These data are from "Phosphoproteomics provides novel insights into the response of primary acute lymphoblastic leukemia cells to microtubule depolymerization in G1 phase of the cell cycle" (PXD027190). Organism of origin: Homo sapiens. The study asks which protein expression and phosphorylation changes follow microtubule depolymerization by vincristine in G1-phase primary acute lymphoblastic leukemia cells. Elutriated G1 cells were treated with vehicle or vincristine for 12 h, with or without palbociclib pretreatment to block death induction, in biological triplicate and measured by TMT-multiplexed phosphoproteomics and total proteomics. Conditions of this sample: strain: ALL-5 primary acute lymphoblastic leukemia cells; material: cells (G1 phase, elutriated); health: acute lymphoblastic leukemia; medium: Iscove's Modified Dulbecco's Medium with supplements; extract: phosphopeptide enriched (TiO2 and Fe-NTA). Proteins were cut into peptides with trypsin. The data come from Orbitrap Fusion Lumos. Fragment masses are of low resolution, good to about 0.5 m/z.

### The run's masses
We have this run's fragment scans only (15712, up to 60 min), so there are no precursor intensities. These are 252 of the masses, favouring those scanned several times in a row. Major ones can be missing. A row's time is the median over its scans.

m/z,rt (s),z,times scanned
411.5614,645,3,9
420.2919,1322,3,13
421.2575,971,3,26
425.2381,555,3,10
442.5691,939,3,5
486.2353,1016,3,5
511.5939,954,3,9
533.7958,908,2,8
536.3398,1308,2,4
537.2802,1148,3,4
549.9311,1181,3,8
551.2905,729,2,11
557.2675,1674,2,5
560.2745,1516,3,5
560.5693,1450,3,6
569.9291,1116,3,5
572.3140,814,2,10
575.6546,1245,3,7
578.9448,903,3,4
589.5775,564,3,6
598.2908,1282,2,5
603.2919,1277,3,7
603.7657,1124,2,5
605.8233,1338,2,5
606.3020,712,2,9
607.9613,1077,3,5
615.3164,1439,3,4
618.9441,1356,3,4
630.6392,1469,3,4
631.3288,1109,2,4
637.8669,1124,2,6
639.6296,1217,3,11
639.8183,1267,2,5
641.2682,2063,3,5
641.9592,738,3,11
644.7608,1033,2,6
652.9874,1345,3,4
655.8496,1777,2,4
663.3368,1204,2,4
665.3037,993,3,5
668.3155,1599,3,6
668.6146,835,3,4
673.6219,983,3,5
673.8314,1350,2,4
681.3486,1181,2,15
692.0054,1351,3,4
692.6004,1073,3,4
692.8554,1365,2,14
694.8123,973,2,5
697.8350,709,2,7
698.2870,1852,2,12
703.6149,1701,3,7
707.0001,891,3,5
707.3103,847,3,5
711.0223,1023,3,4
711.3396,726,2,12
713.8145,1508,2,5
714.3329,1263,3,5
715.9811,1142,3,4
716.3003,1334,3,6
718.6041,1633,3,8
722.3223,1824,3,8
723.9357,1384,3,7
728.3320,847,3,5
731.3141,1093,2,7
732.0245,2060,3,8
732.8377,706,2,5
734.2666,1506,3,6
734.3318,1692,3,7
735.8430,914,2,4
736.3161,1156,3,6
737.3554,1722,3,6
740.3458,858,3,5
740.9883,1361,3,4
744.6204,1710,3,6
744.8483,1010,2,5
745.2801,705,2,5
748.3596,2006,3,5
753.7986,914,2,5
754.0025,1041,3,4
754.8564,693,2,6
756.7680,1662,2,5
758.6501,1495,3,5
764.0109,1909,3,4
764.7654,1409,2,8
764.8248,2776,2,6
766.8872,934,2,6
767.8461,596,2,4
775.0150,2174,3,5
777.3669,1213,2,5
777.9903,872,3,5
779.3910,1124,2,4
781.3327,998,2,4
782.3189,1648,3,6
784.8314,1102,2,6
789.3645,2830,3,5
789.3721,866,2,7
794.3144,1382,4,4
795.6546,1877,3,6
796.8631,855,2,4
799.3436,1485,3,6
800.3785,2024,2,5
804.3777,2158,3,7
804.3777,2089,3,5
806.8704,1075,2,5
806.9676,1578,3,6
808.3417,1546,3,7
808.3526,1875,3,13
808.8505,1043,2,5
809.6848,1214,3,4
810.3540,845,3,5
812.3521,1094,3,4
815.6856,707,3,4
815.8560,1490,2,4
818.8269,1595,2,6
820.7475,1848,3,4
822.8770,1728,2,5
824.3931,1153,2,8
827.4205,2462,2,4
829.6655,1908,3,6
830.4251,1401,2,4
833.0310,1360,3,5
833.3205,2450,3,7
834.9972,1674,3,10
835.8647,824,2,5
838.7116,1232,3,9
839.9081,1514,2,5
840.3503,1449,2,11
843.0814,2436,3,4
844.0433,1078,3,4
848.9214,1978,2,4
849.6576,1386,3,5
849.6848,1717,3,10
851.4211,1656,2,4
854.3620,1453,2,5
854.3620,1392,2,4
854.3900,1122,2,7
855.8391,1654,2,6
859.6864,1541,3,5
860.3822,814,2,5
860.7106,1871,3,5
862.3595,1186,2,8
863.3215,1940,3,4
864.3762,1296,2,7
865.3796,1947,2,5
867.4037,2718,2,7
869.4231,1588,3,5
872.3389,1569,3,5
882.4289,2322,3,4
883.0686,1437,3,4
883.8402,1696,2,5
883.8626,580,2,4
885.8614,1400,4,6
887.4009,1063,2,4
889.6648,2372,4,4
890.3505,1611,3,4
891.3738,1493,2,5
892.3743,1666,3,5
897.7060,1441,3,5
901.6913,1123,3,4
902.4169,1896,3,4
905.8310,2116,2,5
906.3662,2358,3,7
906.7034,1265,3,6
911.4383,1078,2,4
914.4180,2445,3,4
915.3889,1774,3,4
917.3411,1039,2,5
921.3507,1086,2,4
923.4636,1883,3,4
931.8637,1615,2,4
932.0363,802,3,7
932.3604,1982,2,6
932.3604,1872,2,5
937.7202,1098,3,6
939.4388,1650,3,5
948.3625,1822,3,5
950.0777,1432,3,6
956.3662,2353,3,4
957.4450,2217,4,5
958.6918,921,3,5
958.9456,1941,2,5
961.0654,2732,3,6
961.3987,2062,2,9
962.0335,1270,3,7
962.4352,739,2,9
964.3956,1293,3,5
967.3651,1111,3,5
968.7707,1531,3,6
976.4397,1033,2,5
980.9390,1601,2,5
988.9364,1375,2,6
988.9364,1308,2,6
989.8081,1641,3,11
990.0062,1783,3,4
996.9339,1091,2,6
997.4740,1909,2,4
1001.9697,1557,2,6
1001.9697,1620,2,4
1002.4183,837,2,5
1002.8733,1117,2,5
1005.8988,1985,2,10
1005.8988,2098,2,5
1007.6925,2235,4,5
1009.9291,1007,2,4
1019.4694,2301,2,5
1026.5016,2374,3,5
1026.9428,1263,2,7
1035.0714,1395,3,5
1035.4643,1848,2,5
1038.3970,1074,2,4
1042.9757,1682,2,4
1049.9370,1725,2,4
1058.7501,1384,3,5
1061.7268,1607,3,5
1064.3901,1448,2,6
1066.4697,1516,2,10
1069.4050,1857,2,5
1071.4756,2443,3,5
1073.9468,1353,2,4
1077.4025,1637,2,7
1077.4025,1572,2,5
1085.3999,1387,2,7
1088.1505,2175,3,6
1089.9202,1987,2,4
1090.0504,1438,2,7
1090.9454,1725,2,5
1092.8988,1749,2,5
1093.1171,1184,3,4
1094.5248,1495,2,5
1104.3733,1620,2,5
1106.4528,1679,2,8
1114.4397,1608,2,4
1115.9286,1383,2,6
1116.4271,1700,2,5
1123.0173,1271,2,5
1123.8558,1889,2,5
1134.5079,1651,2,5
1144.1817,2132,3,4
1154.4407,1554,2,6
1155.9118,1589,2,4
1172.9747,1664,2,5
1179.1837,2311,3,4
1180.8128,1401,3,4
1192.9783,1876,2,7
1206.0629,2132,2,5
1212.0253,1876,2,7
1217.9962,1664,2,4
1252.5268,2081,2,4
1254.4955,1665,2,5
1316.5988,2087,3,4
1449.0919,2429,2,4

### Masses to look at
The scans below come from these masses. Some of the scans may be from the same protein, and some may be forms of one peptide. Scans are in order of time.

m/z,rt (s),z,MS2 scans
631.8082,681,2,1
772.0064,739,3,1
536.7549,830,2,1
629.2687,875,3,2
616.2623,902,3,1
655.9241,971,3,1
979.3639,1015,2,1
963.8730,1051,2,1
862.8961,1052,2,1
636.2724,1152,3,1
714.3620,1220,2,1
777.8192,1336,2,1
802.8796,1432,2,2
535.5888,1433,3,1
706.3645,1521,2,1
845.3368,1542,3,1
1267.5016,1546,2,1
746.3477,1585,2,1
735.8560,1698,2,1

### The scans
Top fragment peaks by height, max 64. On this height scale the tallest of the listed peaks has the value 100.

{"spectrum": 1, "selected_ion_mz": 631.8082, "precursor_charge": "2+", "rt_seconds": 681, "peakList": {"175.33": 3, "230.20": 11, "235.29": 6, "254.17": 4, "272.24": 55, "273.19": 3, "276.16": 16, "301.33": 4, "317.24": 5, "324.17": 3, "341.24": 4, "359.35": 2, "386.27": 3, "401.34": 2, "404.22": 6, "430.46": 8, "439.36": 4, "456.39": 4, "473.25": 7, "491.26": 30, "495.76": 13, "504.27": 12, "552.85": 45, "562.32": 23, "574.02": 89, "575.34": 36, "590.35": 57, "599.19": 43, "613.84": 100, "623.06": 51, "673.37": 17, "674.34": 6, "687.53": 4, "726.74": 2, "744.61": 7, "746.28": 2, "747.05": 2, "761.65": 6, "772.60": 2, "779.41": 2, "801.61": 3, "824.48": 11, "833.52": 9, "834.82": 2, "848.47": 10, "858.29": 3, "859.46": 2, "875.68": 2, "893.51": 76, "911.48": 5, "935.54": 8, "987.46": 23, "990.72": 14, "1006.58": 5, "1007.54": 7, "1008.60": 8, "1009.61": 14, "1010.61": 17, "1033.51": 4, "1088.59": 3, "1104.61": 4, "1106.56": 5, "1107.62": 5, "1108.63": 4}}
Peptide call: [+229.1629]-SSSVPHS[+79.9663]PR
Certainty: very high, 99%
Lower-ranked matches: n/a
Protein: FERM domain-containing protein 4B (FRMD4B, Q9Y2L6)
What each peak is:
893.51  b7-H3PO4
590.35  b4
272.24  y2
623.06  parent-H2O 2+
575.34  y5-H3PO4
491.26  b3
562.32  a4
673.37  y5
495.76  b8-H3PO4 2+
824.48  b6
848.47  y8-H3PO4
473.25  b3-H2O
404.22  b2
317.24  b1
687.53  b5
341.24  y3-H3PO4
254.17  y2-H2O
1088.59  b8
386.27  b2-H2O

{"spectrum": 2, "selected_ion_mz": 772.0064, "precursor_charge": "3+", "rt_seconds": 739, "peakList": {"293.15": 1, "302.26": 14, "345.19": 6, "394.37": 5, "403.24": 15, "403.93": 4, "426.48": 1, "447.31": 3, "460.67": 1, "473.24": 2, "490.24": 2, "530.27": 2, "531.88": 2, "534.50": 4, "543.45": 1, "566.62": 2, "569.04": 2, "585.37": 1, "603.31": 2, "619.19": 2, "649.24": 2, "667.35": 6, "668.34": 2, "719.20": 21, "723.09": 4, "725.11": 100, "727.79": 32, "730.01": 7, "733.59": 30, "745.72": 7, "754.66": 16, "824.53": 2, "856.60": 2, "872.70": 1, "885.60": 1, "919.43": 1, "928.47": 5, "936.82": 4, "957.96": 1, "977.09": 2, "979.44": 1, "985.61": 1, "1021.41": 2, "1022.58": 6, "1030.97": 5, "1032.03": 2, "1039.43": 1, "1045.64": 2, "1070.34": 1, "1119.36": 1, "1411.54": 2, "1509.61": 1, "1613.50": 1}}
Peptide call: [+229.1629]-DQGHSPQTS[+79.9663]FDSDRGSQR
Certainty: moderate, 75%
Lower-ranked matches: [+229.1629]-DQGHSPQT[+79.9663]SFDSDRGSQR (very low, 25%)
Protein: FERM domain-containing protein 4B (FRMD4B, Q9Y2L6)
What each peak is (first sequence):
403.24  y7 2+
302.26  y5 2+
345.19  b1
667.35  b4
534.50  y9 2+
447.31  y4
530.27  b3
490.24  b7 2+
569.04  y10-H3PO4 2+
603.31  y5
473.24  b2
1509.61  b11

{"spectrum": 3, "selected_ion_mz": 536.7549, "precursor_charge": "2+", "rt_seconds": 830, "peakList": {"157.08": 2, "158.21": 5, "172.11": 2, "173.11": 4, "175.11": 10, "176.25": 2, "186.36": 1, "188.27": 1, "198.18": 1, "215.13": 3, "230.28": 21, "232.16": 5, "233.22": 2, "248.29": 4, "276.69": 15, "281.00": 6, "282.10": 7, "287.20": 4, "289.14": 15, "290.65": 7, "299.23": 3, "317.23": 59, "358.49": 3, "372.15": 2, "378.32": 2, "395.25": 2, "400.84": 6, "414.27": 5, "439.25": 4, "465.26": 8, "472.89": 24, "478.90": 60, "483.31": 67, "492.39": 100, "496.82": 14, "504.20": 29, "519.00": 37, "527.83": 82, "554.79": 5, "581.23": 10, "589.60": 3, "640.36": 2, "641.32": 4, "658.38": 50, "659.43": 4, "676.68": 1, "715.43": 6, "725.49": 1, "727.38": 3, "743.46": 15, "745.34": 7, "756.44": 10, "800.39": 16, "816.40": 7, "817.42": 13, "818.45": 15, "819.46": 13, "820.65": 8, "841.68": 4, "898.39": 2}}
Peptide call: [+229.1629]-SPS[+79.9663]PYGR
Certainty: very high, 99%
Lower-ranked matches: n/a
Protein: Cyclin-dependent kinase 12 (CDK12, Q9NYV4)
What each peak is:
492.39  y4
527.83  parent-H2O 2+
483.31  b3-H3PO4
317.23  b1
658.38  y6-H3PO4
800.39  b6-H3PO4
289.14  a1
743.46  b5-H3PO4
581.23  b3
175.11  y1
756.44  y6
232.16  y2
158.21  y1-NH3
414.27  b2
641.32  y5-H2O
215.13  y2-NH3
395.25  y3
898.39  b6

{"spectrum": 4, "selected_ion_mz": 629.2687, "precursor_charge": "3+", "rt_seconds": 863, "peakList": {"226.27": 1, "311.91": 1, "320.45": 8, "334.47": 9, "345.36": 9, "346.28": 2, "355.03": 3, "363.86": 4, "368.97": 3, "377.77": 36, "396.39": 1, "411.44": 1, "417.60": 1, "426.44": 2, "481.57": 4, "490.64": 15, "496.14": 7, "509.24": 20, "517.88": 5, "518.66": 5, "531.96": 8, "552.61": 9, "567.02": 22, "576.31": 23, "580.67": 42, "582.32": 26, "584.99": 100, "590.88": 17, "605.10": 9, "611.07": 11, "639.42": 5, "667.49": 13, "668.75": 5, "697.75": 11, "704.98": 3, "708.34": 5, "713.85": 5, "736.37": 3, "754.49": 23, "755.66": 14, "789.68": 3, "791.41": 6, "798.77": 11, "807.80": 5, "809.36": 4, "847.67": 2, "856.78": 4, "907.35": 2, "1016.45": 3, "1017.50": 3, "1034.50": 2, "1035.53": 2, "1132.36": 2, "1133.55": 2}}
Peptide call: [+229.1629]-DQGHSPQTS[+79.9663]FDSDR
Certainty: low, 50%
Lower-ranked matches: [+229.1629]-DQGHSPQT[+79.9663]SFDSDR (low, 45%)
Protein: FERM domain-containing protein 4B (FRMD4B, Q9Y2L6)
What each peak is (first sequence):
377.77  b5 2+
754.49  b5
567.02  y9 2+
490.64  b7 2+
667.49  b4
697.75  b10 2+
798.77  b12 2+
334.47  b4 2+
345.36  b1
531.96  b8-H2O 2+
320.45  y5 2+
517.88  y9-H3PO4 2+
639.42  y5
708.34  y6-H3PO4
807.80  b13-H3PO4 2+
856.78  b13 2+
809.36  y7-H3PO4
355.03  y6-H3PO4 2+
1035.53  y8
1034.50  y9-H3PO4
1132.36  y9
1133.55  y9 M+1
907.35  y7

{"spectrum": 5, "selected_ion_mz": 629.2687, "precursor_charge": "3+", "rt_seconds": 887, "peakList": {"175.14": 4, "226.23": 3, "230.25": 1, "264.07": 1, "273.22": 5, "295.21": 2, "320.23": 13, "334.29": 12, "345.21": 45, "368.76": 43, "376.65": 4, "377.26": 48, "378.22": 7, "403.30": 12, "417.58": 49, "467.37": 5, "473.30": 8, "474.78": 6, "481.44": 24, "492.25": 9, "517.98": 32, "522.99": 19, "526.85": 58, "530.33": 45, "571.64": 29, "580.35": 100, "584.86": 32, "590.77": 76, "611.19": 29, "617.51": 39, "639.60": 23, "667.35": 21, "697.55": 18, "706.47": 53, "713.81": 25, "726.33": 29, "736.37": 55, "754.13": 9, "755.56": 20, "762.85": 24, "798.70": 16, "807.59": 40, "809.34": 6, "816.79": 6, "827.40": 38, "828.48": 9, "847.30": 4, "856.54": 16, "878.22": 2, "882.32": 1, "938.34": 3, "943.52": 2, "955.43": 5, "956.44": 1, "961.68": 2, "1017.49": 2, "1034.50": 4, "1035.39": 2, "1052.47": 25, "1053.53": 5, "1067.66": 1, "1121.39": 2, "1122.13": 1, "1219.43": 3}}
Peptide call: [+229.1629]-DQGHS[+79.9663]PQTSFDSDR
Certainty: very high, 99%
Lower-ranked matches: n/a
Protein: FERM domain-containing protein 4B (FRMD4B, Q9Y2L6)
What each peak is:
526.85  y9 2+
736.37  b5-H3PO4
706.47  b11-H3PO4 2+
417.58  b6-H3PO4 2+ or b5 2+
377.26  y3
345.21  b1
530.33  b3 or b7 2+
368.76  b5-H3PO4 2+
807.59  b13-H3PO4 2+
827.40  y7
726.33  y6
1052.47  y9
481.44  b7-H3PO4 2+
667.35  b4
755.56  b11 2+
798.70  b12 2+
856.54  b13 2+
320.23  y5 2+
334.29  b4 2+
492.25  y4
828.48  y7 M+1
473.30  b2
378.22  y3 M+1
809.34  y7-H2O
955.43  y8
273.22  y2-NH3
1053.53  y9 M+1
1034.50  y9-H2O
175.14  y1
847.30  b13-H2O 2+
938.34  y8-NH3
1219.43  y10
1035.39  y9-H2O M+1
956.44  y8 M+1

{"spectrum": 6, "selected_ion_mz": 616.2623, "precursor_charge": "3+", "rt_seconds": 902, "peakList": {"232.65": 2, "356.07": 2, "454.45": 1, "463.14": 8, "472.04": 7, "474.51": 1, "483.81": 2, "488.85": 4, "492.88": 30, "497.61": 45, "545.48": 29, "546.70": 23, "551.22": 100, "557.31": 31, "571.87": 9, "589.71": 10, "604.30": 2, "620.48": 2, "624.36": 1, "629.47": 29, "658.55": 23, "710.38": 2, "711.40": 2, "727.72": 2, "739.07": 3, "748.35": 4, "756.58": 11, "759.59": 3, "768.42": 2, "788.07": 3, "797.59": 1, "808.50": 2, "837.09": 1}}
Peptide call: [+229.1629]-SGSYSGRS[+79.9663]PS[+79.9663]PYGR
Certainty: high, 90%
Lower-ranked matches: [+229.1629]-SGSYSGRS[+79.9663]PSPY[+79.9663]GR (very low, 5%)
Protein: Cyclin-dependent kinase 12 (CDK12, Q9NYV4)
What each peak is (first sequence):
497.61  b8-H3PO4 2+
629.47  b10-H3PO4 2+
756.58  y6 or y13-H2O 2+
759.59  b12-H3PO4 2+
788.07  b13-H3PO4 2+
711.40  b5
808.50  b12 2+

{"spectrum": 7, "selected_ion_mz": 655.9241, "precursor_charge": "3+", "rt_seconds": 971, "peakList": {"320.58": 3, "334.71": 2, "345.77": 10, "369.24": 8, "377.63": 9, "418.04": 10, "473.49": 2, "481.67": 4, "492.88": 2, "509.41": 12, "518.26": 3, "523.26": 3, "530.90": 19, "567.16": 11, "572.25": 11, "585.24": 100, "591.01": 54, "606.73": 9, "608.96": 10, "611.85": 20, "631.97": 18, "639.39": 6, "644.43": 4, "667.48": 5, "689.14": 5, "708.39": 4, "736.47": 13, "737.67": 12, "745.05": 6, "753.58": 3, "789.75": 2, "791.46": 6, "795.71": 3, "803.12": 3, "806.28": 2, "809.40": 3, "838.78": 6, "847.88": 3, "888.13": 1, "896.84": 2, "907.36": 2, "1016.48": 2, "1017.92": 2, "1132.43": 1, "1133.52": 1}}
Against scan 5, this peptide measures about 79.97 Da heavier. Recurring here: that scan's b4. Shifted by that mass, divided by the ion's charge: scan 5's b11 2+ to 795.71, b12 2+ to 838.78, y6 to 806.28, y7 to 907.36, y9 to 1132.43.
Peptide call: [+229.1629]-DQGHS[+79.9663]PQTS[+79.9663]FDSDR
Certainty: moderate, 80%
Lower-ranked matches: [+229.1629]-DQGHS[+79.9663]PQTSFDS[+79.9663]DR (very low, 15%)
Protein: FERM domain-containing protein 4B (FRMD4B, Q9Y2L6)
What each peak is (first sequence):
736.47  b5-H3PO4
509.41  y8-H2O 2+
567.16  y9 2+
418.04  b5 2+
639.39  y5
838.78  b12 2+
689.14  b10-H3PO4 2+
667.48  b4
708.39  y6-H3PO4
481.67  b7-H3PO4 2+
795.71  b11 2+
809.40  y7-H3PO4
789.75  b12-H3PO4 2+
806.28  y6
907.36  y7
1132.43  y9
1133.52  y9 M+1

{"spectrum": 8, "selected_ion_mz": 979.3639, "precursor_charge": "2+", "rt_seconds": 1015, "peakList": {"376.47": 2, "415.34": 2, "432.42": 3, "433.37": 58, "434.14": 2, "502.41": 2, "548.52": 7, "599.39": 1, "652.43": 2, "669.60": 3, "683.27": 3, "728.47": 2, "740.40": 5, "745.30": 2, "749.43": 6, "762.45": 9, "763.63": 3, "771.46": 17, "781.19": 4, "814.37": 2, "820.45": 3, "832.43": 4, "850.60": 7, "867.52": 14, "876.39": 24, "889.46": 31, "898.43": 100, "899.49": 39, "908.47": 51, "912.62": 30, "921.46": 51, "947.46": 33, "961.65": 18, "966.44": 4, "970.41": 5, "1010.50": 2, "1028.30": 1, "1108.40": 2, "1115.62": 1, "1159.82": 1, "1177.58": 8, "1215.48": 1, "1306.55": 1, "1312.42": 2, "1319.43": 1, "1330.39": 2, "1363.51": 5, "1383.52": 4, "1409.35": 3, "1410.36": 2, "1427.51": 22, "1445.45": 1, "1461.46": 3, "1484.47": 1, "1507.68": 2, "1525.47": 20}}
Peptide call: none found

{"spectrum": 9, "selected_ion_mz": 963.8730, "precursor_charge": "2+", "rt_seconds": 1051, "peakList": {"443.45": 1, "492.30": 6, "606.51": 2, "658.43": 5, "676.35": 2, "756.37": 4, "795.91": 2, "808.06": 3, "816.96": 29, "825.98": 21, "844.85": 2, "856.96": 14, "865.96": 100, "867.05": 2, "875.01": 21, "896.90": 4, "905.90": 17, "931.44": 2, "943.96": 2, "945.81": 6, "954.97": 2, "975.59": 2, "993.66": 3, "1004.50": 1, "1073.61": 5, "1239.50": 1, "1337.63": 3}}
Peptide call: [+229.1629]-SGS[+79.9663]YSGRS[+79.9663]PS[+79.9663]PYGR
Certainty: very low, 35%
Lower-ranked matches: [+229.1629]-S[+79.9663]GSYSGRS[+79.9663]PS[+79.9663]PYGR (very low, 30%); [+229.1629]-SGSYS[+79.9663]GRS[+79.9663]PS[+79.9663]PYGR (very low, 15%); other (very low, 20%)
Protein: Cyclin-dependent kinase 12 (CDK12, Q9NYV4), if the peptide is right
What each peak is (first sequence):
492.30  y4
658.43  y6-H3PO4
1073.61  b8-H3PO4
756.37  y6
1337.63  b10-H3PO4
676.35  a4
606.51  b4-H3PO4
1004.50  b7
443.45  b3-H3PO4

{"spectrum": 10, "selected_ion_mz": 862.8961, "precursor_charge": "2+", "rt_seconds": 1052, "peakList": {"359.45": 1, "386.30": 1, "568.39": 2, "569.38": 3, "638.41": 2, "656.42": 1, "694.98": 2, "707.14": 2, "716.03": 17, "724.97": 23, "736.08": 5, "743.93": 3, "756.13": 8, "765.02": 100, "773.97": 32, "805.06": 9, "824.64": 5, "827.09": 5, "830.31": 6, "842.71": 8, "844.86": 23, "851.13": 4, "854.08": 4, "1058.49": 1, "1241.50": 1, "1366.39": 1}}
Peptide call: [+229.1629]-RS[+79.9663]LS[+79.9663]RS[+79.9663]PLPSR
Certainty: high, 85%
Lower-ranked matches: other (very low, 15%)
Protein: Cyclin-dependent kinase 12 (CDK12, Q9NYV4)
What each peak is:
854.08  parent-H2O 2+
569.38  y5
568.39  b3-H3PO4
1058.49  b6-H3PO4
1241.50  y10-H3PO4
386.30  b1

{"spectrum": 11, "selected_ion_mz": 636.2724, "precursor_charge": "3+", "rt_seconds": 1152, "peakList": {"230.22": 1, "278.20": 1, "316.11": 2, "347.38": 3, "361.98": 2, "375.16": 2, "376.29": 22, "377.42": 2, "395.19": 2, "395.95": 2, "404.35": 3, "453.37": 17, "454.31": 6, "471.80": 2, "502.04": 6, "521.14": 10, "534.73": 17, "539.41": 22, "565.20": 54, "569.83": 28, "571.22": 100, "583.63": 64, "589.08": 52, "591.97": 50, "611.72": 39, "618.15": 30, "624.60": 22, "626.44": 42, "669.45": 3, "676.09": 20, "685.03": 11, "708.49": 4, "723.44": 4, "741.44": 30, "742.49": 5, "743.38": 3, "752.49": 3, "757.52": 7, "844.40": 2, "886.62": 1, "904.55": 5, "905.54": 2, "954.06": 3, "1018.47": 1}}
Peptide call: [+229.1629]-SHTS[+79.9663]S[+79.9663]NYDSYK[+229.1629]
Certainty: moderate, 75%
Lower-ranked matches: [+229.1629]-SHT[+79.9663]SS[+79.9663]NYDSYK[+229.1629] (very low, 10%); [+229.1629]-SHT[+79.9663]S[+79.9663]SNYDSYK[+229.1629] (very low, 10%)
Protein: Cyclin-dependent kinase 12 (CDK12, Q9NYV4)
What each peak is (first sequence):
583.63  b7 2+
626.44  y3
741.44  y4
539.41  y2
376.29  y1
534.73  b7-H3PO4 2+
685.03  b9 2+
757.52  b10-H2O 2+
904.55  y5
742.49  y4 M+1
723.44  y4-H2O
377.42  y1 M+1
361.98  b4 2+
1018.47  y6

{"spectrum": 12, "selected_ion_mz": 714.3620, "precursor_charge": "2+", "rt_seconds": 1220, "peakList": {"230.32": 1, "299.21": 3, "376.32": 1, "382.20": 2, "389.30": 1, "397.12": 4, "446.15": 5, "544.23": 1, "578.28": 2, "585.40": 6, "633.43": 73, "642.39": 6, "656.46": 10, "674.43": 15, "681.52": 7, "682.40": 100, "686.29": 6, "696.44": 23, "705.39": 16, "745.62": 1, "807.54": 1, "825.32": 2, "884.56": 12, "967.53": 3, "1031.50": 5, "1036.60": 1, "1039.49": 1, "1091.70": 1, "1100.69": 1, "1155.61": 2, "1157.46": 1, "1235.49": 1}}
Peptide call: [+229.1629]-S[+79.9663]M[+15.9949]PTTPVLTR
Certainty: very high, 99%
Lower-ranked matches: n/a
Protein: FERM domain-containing protein 4B (FRMD4B, Q9Y2L6)
What each peak is:
705.39  parent-H2O 2+
884.56  y8
585.40  y5
686.29  y6
446.15  b2-H3PO4
1031.50  y9
397.12  b1
825.32  b5-H2O
1155.61  b9-H3PO4
389.30  y3
1039.49  b7

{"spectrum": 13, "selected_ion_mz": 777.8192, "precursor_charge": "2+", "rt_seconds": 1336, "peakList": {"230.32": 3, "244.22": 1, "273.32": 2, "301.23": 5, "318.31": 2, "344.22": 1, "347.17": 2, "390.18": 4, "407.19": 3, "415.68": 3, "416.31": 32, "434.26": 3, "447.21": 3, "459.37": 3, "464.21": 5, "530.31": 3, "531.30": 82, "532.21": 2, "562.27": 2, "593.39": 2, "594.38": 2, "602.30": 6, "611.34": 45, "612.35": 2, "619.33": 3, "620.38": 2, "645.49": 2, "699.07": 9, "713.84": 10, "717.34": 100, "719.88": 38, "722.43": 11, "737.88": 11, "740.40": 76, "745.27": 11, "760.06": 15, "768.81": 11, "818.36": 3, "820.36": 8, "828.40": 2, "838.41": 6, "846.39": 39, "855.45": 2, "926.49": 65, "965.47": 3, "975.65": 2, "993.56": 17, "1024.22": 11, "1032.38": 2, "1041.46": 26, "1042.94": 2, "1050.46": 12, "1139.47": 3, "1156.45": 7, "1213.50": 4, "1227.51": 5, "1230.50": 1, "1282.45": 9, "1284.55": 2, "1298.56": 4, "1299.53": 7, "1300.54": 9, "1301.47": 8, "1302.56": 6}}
Peptide call: [+229.1629]-ADDADEFGYS[+79.9663]R
Certainty: very high, 99%
Lower-ranked matches: n/a
Protein: Staphylococcal nuclease domain-containing protein 1 (SND1, Q7KZF4)
What each peak is:
717.34  b5
531.30  b3
740.40  y6-H3PO4
926.49  y8-H3PO4
611.34  y5-H3PO4
846.39  b6
416.31  b2
1041.46  y9-H3PO4
993.56  b7
1050.46  b8
1024.22  y8
768.81  parent-H2O 2+
1282.45  b10-H3PO4
820.36  y6-H2O
1156.45  y10-H3PO4
602.30  b4
838.41  y6
301.23  b1
464.21  y4-H3PO4
1213.50  b9
1139.47  y9
818.36  a6
965.47  a7
407.19  y3-H3PO4
612.35  y5-H3PO4 M+1
855.45  y7-H3PO4
273.32  a1
828.40  b6-H2O
562.27  y4
532.21  b3 M+1
244.22  y2-H3PO4

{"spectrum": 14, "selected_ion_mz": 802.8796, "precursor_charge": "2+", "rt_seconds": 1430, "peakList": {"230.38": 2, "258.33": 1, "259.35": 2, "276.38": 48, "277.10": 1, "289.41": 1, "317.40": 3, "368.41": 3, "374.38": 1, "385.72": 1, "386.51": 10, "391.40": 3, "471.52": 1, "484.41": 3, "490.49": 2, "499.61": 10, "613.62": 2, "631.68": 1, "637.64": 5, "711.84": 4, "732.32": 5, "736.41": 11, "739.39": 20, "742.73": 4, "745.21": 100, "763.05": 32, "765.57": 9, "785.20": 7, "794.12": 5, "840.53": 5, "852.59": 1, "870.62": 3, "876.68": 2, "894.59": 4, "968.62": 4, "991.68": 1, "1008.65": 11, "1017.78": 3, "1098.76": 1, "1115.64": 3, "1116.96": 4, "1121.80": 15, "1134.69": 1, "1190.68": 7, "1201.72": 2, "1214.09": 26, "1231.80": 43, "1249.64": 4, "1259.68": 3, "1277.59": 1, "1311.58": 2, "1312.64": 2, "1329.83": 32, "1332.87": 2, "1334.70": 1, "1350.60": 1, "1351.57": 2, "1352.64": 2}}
Peptide call: [+229.1629]-SS[+79.9663]INEQFVDTR
Certainty: high, 90%
Lower-ranked matches: [+229.1629]-S[+79.9663]SINEQFVDTR (very low, 5%)
Protein: FERM domain-containing protein 4B (FRMD4B, Q9Y2L6)
What each peak is (first sequence):
276.38  y2
1231.80  b9-H3PO4
1329.83  b9
1121.80  y9
1008.65  y8
499.61  b3-H3PO4
386.51  b2-H3PO4
765.57  y6
1190.68  y10-H3PO4
794.12  parent-H2O 2+
637.64  y5
840.53  b5
742.73  b5-H3PO4
894.59  y7
968.62  b6
317.40  b1
1017.78  b7-H3PO4
870.62  b6-H3PO4
391.40  y3
1115.64  b7
484.41  b2
1312.64  b9-NH3
613.62  b4-H3PO4
1332.87  b10-H3PO4
289.41  a1

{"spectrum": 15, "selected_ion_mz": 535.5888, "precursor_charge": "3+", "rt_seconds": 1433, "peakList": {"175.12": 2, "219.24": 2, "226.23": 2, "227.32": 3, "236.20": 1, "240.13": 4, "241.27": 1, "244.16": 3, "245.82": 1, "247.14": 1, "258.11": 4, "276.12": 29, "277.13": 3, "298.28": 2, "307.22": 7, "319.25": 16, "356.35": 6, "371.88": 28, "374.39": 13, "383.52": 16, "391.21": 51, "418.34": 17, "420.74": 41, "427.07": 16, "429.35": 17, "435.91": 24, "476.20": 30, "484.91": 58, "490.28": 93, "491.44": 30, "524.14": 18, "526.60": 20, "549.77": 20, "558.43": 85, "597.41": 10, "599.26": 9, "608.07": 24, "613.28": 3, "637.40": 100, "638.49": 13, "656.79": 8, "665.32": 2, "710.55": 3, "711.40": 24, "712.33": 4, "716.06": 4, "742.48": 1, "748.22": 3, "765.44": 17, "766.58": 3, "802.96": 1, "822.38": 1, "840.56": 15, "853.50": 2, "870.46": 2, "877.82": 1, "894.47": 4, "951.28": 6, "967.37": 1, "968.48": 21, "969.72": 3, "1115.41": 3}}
Same neutral mass as scan 14, in a different charge state and at about the same time. Shared peaks include that scan's b5, b6, b7, y2, y3, y5, y6 and y7.
Peptide call: [+229.1629]-SS[+79.9663]INEQFVDTR
Certainty: moderate, 65%
Lower-ranked matches: [+229.1629]-S[+79.9663]SINEQFVDTR (very low, 35%)
Protein: FERM domain-containing protein 4B (FRMD4B, Q9Y2L6)
What each peak is (first sequence):
637.40  y5
490.28  y4
558.43  b7 2+
484.91  b6 2+
391.21  y3
420.74  b5 2+
476.20  b6-H2O 2+ or b6-NH3 2+
491.44  y4 M+1
276.12  y2
371.88  b5-H3PO4 2+
435.91  b6-H3PO4 2+
711.40  b4
608.07  b8 2+
968.48  b6
765.44  y6
319.25  y5 2+
383.52  y6 2+
840.56  b5
638.49  y5 M+1
374.39  y6-H2O 2+
597.41  b3
307.22  b4-H3PO4 2+
356.35  b4 2+
712.33  b4 M+1
258.11  y2-H2O
894.47  y7
716.06  b10 2+
613.28  b4-H3PO4
766.58  y6 M+1
1115.41  b7
175.12  y1
870.46  b6-H3PO4
742.48  b5-H3PO4

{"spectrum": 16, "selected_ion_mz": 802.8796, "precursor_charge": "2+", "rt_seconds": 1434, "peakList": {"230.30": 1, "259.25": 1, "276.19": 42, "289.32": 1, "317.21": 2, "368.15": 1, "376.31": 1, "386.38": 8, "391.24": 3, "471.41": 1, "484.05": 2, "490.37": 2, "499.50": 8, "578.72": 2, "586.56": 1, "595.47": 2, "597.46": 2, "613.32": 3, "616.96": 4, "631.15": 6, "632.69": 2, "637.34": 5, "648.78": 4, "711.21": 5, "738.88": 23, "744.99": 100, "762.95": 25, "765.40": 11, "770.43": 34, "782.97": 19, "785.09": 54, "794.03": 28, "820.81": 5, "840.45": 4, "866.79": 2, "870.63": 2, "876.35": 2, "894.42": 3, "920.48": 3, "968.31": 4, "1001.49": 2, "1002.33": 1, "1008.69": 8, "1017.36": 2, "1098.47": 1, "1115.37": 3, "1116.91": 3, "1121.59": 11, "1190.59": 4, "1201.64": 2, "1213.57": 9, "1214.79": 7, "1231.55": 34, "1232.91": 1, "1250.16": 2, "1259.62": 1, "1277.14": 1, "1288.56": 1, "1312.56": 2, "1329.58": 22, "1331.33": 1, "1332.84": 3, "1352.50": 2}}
The same precursor as scan 14 and at about the same time. Shared peaks include that scan's b9, y2, y3, y5, y6, y7, y8 and y9.
Peptide call: [+229.1629]-SS[+79.9663]INEQFVDTR
Certainty: very high, 98%
Lower-ranked matches: n/a
Protein: FERM domain-containing protein 4B (FRMD4B, Q9Y2L6)
What each peak is:
276.19  y2
1231.55  b9-H3PO4
794.03  parent-H2O 2+
1329.58  b9
1121.59  y9
765.40  y6
1008.69  y8
499.50  b3-H3PO4
386.38  b2-H3PO4
711.21  b4
637.34  y5
1190.59  y10-H3PO4
840.45  b5
968.31  b6
391.24  y3
1115.37  b7
613.32  b4-H3PO4
1332.84  b10-H3PO4
894.42  y7
317.21  b1
870.63  b6-H3PO4

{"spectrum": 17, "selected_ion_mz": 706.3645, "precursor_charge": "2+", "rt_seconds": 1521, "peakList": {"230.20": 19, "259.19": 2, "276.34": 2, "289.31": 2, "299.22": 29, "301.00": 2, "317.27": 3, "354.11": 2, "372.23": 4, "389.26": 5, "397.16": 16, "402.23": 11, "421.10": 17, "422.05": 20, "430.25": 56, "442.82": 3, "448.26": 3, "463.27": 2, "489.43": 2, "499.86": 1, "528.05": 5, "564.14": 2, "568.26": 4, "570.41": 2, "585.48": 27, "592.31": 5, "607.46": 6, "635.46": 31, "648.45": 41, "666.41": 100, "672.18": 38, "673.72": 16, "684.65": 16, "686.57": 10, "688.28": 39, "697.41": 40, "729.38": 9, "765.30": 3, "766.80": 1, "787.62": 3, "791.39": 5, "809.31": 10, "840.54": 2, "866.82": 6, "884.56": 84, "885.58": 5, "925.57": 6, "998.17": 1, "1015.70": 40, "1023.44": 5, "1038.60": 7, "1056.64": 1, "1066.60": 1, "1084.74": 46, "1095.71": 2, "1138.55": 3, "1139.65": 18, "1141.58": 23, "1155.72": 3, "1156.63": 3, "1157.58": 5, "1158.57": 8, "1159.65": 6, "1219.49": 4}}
Relative to scan 12, this peptide measures about 15.99 Da lighter. Shared peaks include scan 12's b1, y3, y5, y6 and y8. Shifted by that mass: that scan's b7 to 1023.44, y9 to 1015.70.
Peptide call: [+229.1629]-S[+79.9663]MPTTPVLTR
Certainty: very high, 99%
Lower-ranked matches: n/a
Protein: FERM domain-containing protein 4B (FRMD4B, Q9Y2L6)
What each peak is:
884.56  y8
430.25  b2-H3PO4
1015.70  y9
697.41  parent-H2O 2+
585.48  y5
1139.65  b9-H3PO4
397.16  b1
809.31  b5-H2O
686.57  y6
729.38  b5-H3PO4
1038.60  b8-H3PO4
925.57  b7-H3PO4
607.46  b3-H2O
389.26  y3
1023.44  b7
885.58  y8 M+1
372.23  y3-NH3
442.82  y8 2+
787.62  y7
276.34  y2
259.19  y2-NH3

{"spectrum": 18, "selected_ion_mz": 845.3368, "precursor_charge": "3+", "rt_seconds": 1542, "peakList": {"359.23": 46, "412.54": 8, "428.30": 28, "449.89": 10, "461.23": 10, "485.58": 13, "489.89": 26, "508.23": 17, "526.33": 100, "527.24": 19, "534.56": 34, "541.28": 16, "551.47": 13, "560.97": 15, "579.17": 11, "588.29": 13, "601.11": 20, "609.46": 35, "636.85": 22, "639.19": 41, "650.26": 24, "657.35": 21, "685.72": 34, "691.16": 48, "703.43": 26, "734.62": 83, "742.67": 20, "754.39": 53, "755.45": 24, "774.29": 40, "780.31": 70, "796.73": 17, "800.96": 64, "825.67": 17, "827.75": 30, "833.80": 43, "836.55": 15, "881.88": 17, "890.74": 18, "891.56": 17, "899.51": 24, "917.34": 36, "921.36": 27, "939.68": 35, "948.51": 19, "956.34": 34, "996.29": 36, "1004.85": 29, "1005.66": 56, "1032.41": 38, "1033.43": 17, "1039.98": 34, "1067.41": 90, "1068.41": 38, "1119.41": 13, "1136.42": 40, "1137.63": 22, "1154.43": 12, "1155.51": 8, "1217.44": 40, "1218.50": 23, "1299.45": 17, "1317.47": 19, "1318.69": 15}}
Peptide call: [+229.1629]-QDDS[+79.9663]PSGASYGQDYDLS[+79.9663]PSR
Certainty: moderate, 80%
Lower-ranked matches: [+229.1629]-QDDS[+79.9663]PSGASYGQDYDLSPS[+79.9663]R (very low, 10%); [+229.1629]-QDDSPS[+79.9663]GASYGQDYDLS[+79.9663]PSR (very low, 5%)
Protein: Cyclin-dependent kinase 12 (CDK12, Q9NYV4)
What each peak is (first sequence):
526.33  y4
1067.41  b8
734.62  y12 2+
754.39  y6
691.16  y11 2+
359.23  y3
639.19  y5
1217.44  y10
1068.41  b8 M+1
1032.41  y8
917.34  y7
996.29  b7
609.46  y10 2+
1004.85  b16 2+
428.30  y4-H3PO4
921.36  b6-H2O
755.45  y6 M+1
899.51  b15-H3PO4 2+ or y7-H2O
650.26  b10-H2O 2+
1218.50  y10 M+1
657.35  b4-H3PO4
948.51  b15 2+
527.24  y4 M+1
1317.47  b10
890.74  y16 2+ or b14 2+
508.23  y4-H2O
1033.43  y8 M+1
541.28  y5-H3PO4
588.29  b3
1119.41  y10-H3PO4
1154.43  b9
1155.51  b9 M+1

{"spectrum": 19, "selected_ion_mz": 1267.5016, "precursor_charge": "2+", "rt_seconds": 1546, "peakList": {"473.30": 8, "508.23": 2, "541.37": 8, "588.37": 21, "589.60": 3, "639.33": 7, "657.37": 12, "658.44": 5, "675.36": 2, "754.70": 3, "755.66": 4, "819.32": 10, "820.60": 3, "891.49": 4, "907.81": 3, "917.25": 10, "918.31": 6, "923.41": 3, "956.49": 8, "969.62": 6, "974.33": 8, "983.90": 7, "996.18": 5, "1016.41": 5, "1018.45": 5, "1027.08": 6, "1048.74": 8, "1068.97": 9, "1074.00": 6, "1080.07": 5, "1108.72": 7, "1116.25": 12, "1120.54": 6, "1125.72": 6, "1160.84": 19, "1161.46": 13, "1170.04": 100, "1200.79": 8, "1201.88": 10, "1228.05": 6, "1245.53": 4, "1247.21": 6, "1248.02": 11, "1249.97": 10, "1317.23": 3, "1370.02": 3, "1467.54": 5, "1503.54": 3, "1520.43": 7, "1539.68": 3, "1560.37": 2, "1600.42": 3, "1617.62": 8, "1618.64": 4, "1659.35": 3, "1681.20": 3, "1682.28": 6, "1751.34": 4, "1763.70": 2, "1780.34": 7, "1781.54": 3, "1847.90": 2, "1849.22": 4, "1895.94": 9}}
Peptide call: [+229.1629]-QDDSPS[+79.9663]GASYGQDYDLS[+79.9663]PSR
Certainty: low, 40%
Lower-ranked matches: [+229.1629]-QDDS[+79.9663]PSGASYGQDYDLS[+79.9663]PSR (very low, 15%); [+229.1629]-QDDSPSGASY[+79.9663]GQDYDLS[+79.9663]PSR (very low, 15%); [+229.1629]-QDDSPS[+79.9663]GASYGQDYDLSPS[+79.9663]R (very low, 10%); other (very low, 20%)
Protein: Cyclin-dependent kinase 12 (CDK12, Q9NYV4)
What each peak is (first sequence):
588.37  b3
1160.84  y9
657.37  b4-H2O
819.32  y7-H3PO4
917.25  y7
1895.94  b15
974.33  y17 2+
541.37  y5-H3PO4
473.30  b2
1617.62  b13
639.33  y5
918.31  y7 M+1
969.62  b8-H3PO4
1467.54  y12
1618.64  b13 M+1
675.36  b4
508.23  y4-H2O
1763.70  b14-NH3

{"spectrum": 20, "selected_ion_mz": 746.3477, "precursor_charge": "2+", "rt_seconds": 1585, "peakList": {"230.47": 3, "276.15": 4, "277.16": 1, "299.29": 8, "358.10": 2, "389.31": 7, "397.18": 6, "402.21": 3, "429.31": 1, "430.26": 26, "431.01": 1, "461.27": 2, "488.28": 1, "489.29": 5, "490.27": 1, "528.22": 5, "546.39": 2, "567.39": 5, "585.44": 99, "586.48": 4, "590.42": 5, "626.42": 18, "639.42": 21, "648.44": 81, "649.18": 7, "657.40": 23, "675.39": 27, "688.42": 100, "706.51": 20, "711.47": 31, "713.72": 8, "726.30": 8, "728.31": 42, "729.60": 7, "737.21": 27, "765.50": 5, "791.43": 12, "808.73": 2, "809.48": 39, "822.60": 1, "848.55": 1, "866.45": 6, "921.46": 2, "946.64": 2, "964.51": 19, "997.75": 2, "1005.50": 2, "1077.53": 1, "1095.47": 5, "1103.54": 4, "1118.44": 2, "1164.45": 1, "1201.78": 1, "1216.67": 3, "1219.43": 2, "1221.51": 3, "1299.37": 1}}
Against scan 17, the neutral mass is about 79.97 Da heavier. Recurring here: that scan's b1, y2, y3 and y5. Moved by the same mass: that scan's b7 to 1103.54, y8 to 964.51, y9 to 1095.47.
Peptide call: [+229.1629]-S[+79.9663]MPTT[+79.9663]PVLTR
Certainty: very high, 98%
Lower-ranked matches: n/a
Protein: FERM domain-containing protein 4B (FRMD4B, Q9Y2L6)
What each peak is:
585.44  y5
809.48  b5-H3PO4
737.21  parent-H2O 2+
430.26  b2-H3PO4
964.51  y8
726.30  b4
389.31  y3
866.45  y8-H3PO4
397.18  b1
1095.47  y9
567.39  y5-H2O
528.22  b2
276.15  y2
586.48  y5 M+1
1103.54  b7
1216.67  b8
997.75  y9-H3PO4
1005.50  b7-H3PO4
1077.53  y9-H2O

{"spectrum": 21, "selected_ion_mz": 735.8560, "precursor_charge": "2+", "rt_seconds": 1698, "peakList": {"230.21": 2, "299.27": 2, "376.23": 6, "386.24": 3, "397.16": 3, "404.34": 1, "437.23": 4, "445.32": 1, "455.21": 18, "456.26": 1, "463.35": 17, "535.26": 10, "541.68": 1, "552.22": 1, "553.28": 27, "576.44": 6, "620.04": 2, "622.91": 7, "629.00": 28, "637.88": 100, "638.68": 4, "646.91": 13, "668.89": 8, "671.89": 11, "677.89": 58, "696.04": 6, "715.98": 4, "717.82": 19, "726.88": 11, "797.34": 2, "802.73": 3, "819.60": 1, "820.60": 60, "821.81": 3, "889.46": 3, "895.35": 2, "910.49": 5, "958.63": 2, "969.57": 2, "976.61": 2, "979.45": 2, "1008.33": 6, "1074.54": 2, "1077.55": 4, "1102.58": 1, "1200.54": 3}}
Peptide call: [+229.1629]-S[+79.9663]SS[+79.9663]PFLSK[+229.1629]
Certainty: very high, 98%
Lower-ranked matches: n/a
Protein: Cyclin-dependent kinase 12 (CDK12, Q9NYV4)
What each peak is:
820.60  y5
553.28  b3-H3PO4
463.35  y2
726.88  parent-H2O 2+
376.23  y1
576.44  y3
1008.33  b6
910.49  b6-H3PO4
1077.55  b7-H2O
386.24  b2-H3PO4
397.16  b1
889.46  y6-H3PO4
895.35  b5
797.34  b5-H3PO4
969.57  y6-H2O
976.61  y7-H3PO4

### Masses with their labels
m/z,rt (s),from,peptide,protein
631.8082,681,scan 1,[+229.1629]-SSSVPHS[+79.9663]PR,FRMD4B
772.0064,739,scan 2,[+229.1629]-DQGHSPQTS[+79.9663]FDSDRGSQR (site uncertain),FRMD4B
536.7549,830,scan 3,[+229.1629]-SPS[+79.9663]PYGR,CDK12
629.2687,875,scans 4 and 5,[+229.1629]-DQGHS[+79.9663]PQTSFDSDR,FRMD4B
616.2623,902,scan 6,[+229.1629]-SGSYSGRS[+79.9663]PS[+79.9663]PYGR (site uncertain),CDK12
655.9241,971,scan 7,[+229.1629]-DQGHS[+79.9663]PQTS[+79.9663]FDSDR (site uncertain),FRMD4B
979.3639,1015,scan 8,unassigned,-
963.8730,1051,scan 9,[+229.1629]-SGS[+79.9663]YSGRS[+79.9663]PS[+79.9663]PYGR (only a guess),"CDK12, if the peptide is right"
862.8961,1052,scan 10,[+229.1629]-RS[+79.9663]LS[+79.9663]RS[+79.9663]PLPSR,CDK12
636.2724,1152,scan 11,[+229.1629]-SHTS[+79.9663]S[+79.9663]NYDSYK[+229.1629] (site uncertain),CDK12
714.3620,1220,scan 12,[+229.1629]-S[+79.9663]M[+15.9949]PTTPVLTR,FRMD4B
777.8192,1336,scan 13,[+229.1629]-ADDADEFGYS[+79.9663]R,SND1
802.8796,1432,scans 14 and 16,[+229.1629]-SS[+79.9663]INEQFVDTR,FRMD4B
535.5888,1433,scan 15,[+229.1629]-SS[+79.9663]INEQFVDTR (site uncertain),FRMD4B
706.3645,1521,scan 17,[+229.1629]-S[+79.9663]MPTTPVLTR,FRMD4B
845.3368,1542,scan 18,[+229.1629]-QDDS[+79.9663]PSGASYGQDYDLS[+79.9663]PSR (site uncertain),CDK12
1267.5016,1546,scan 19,[+229.1629]-QDDSPS[+79.9663]GASYGQDYDLS[+79.9663]PSR (site uncertain),CDK12
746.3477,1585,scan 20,[+229.1629]-S[+79.9663]MPTT[+79.9663]PVLTR,FRMD4B
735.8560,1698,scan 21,[+229.1629]-S[+79.9663]SS[+79.9663]PFLSK[+229.1629],CDK12

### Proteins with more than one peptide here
- Scans 1, 2, 4, 5, 7, 12, 14, 15, 16, 17 and 20: 5 peptides of FERM domain-containing protein 4B (FRMD4B, Q9Y2L6). These scans cover residues 602-610, 627-637, 662-671 and 911-928 of its 1034 residues.
- Scans 3, 6, 10, 11, 18, 19 and 21: 6 peptides of Cyclin-dependent kinase 12 (CDK12, Q9NYV4). These scans cover residues 233-263, 316-329 and 332-350 of its 1490 residues. Scan 9 may belong here too.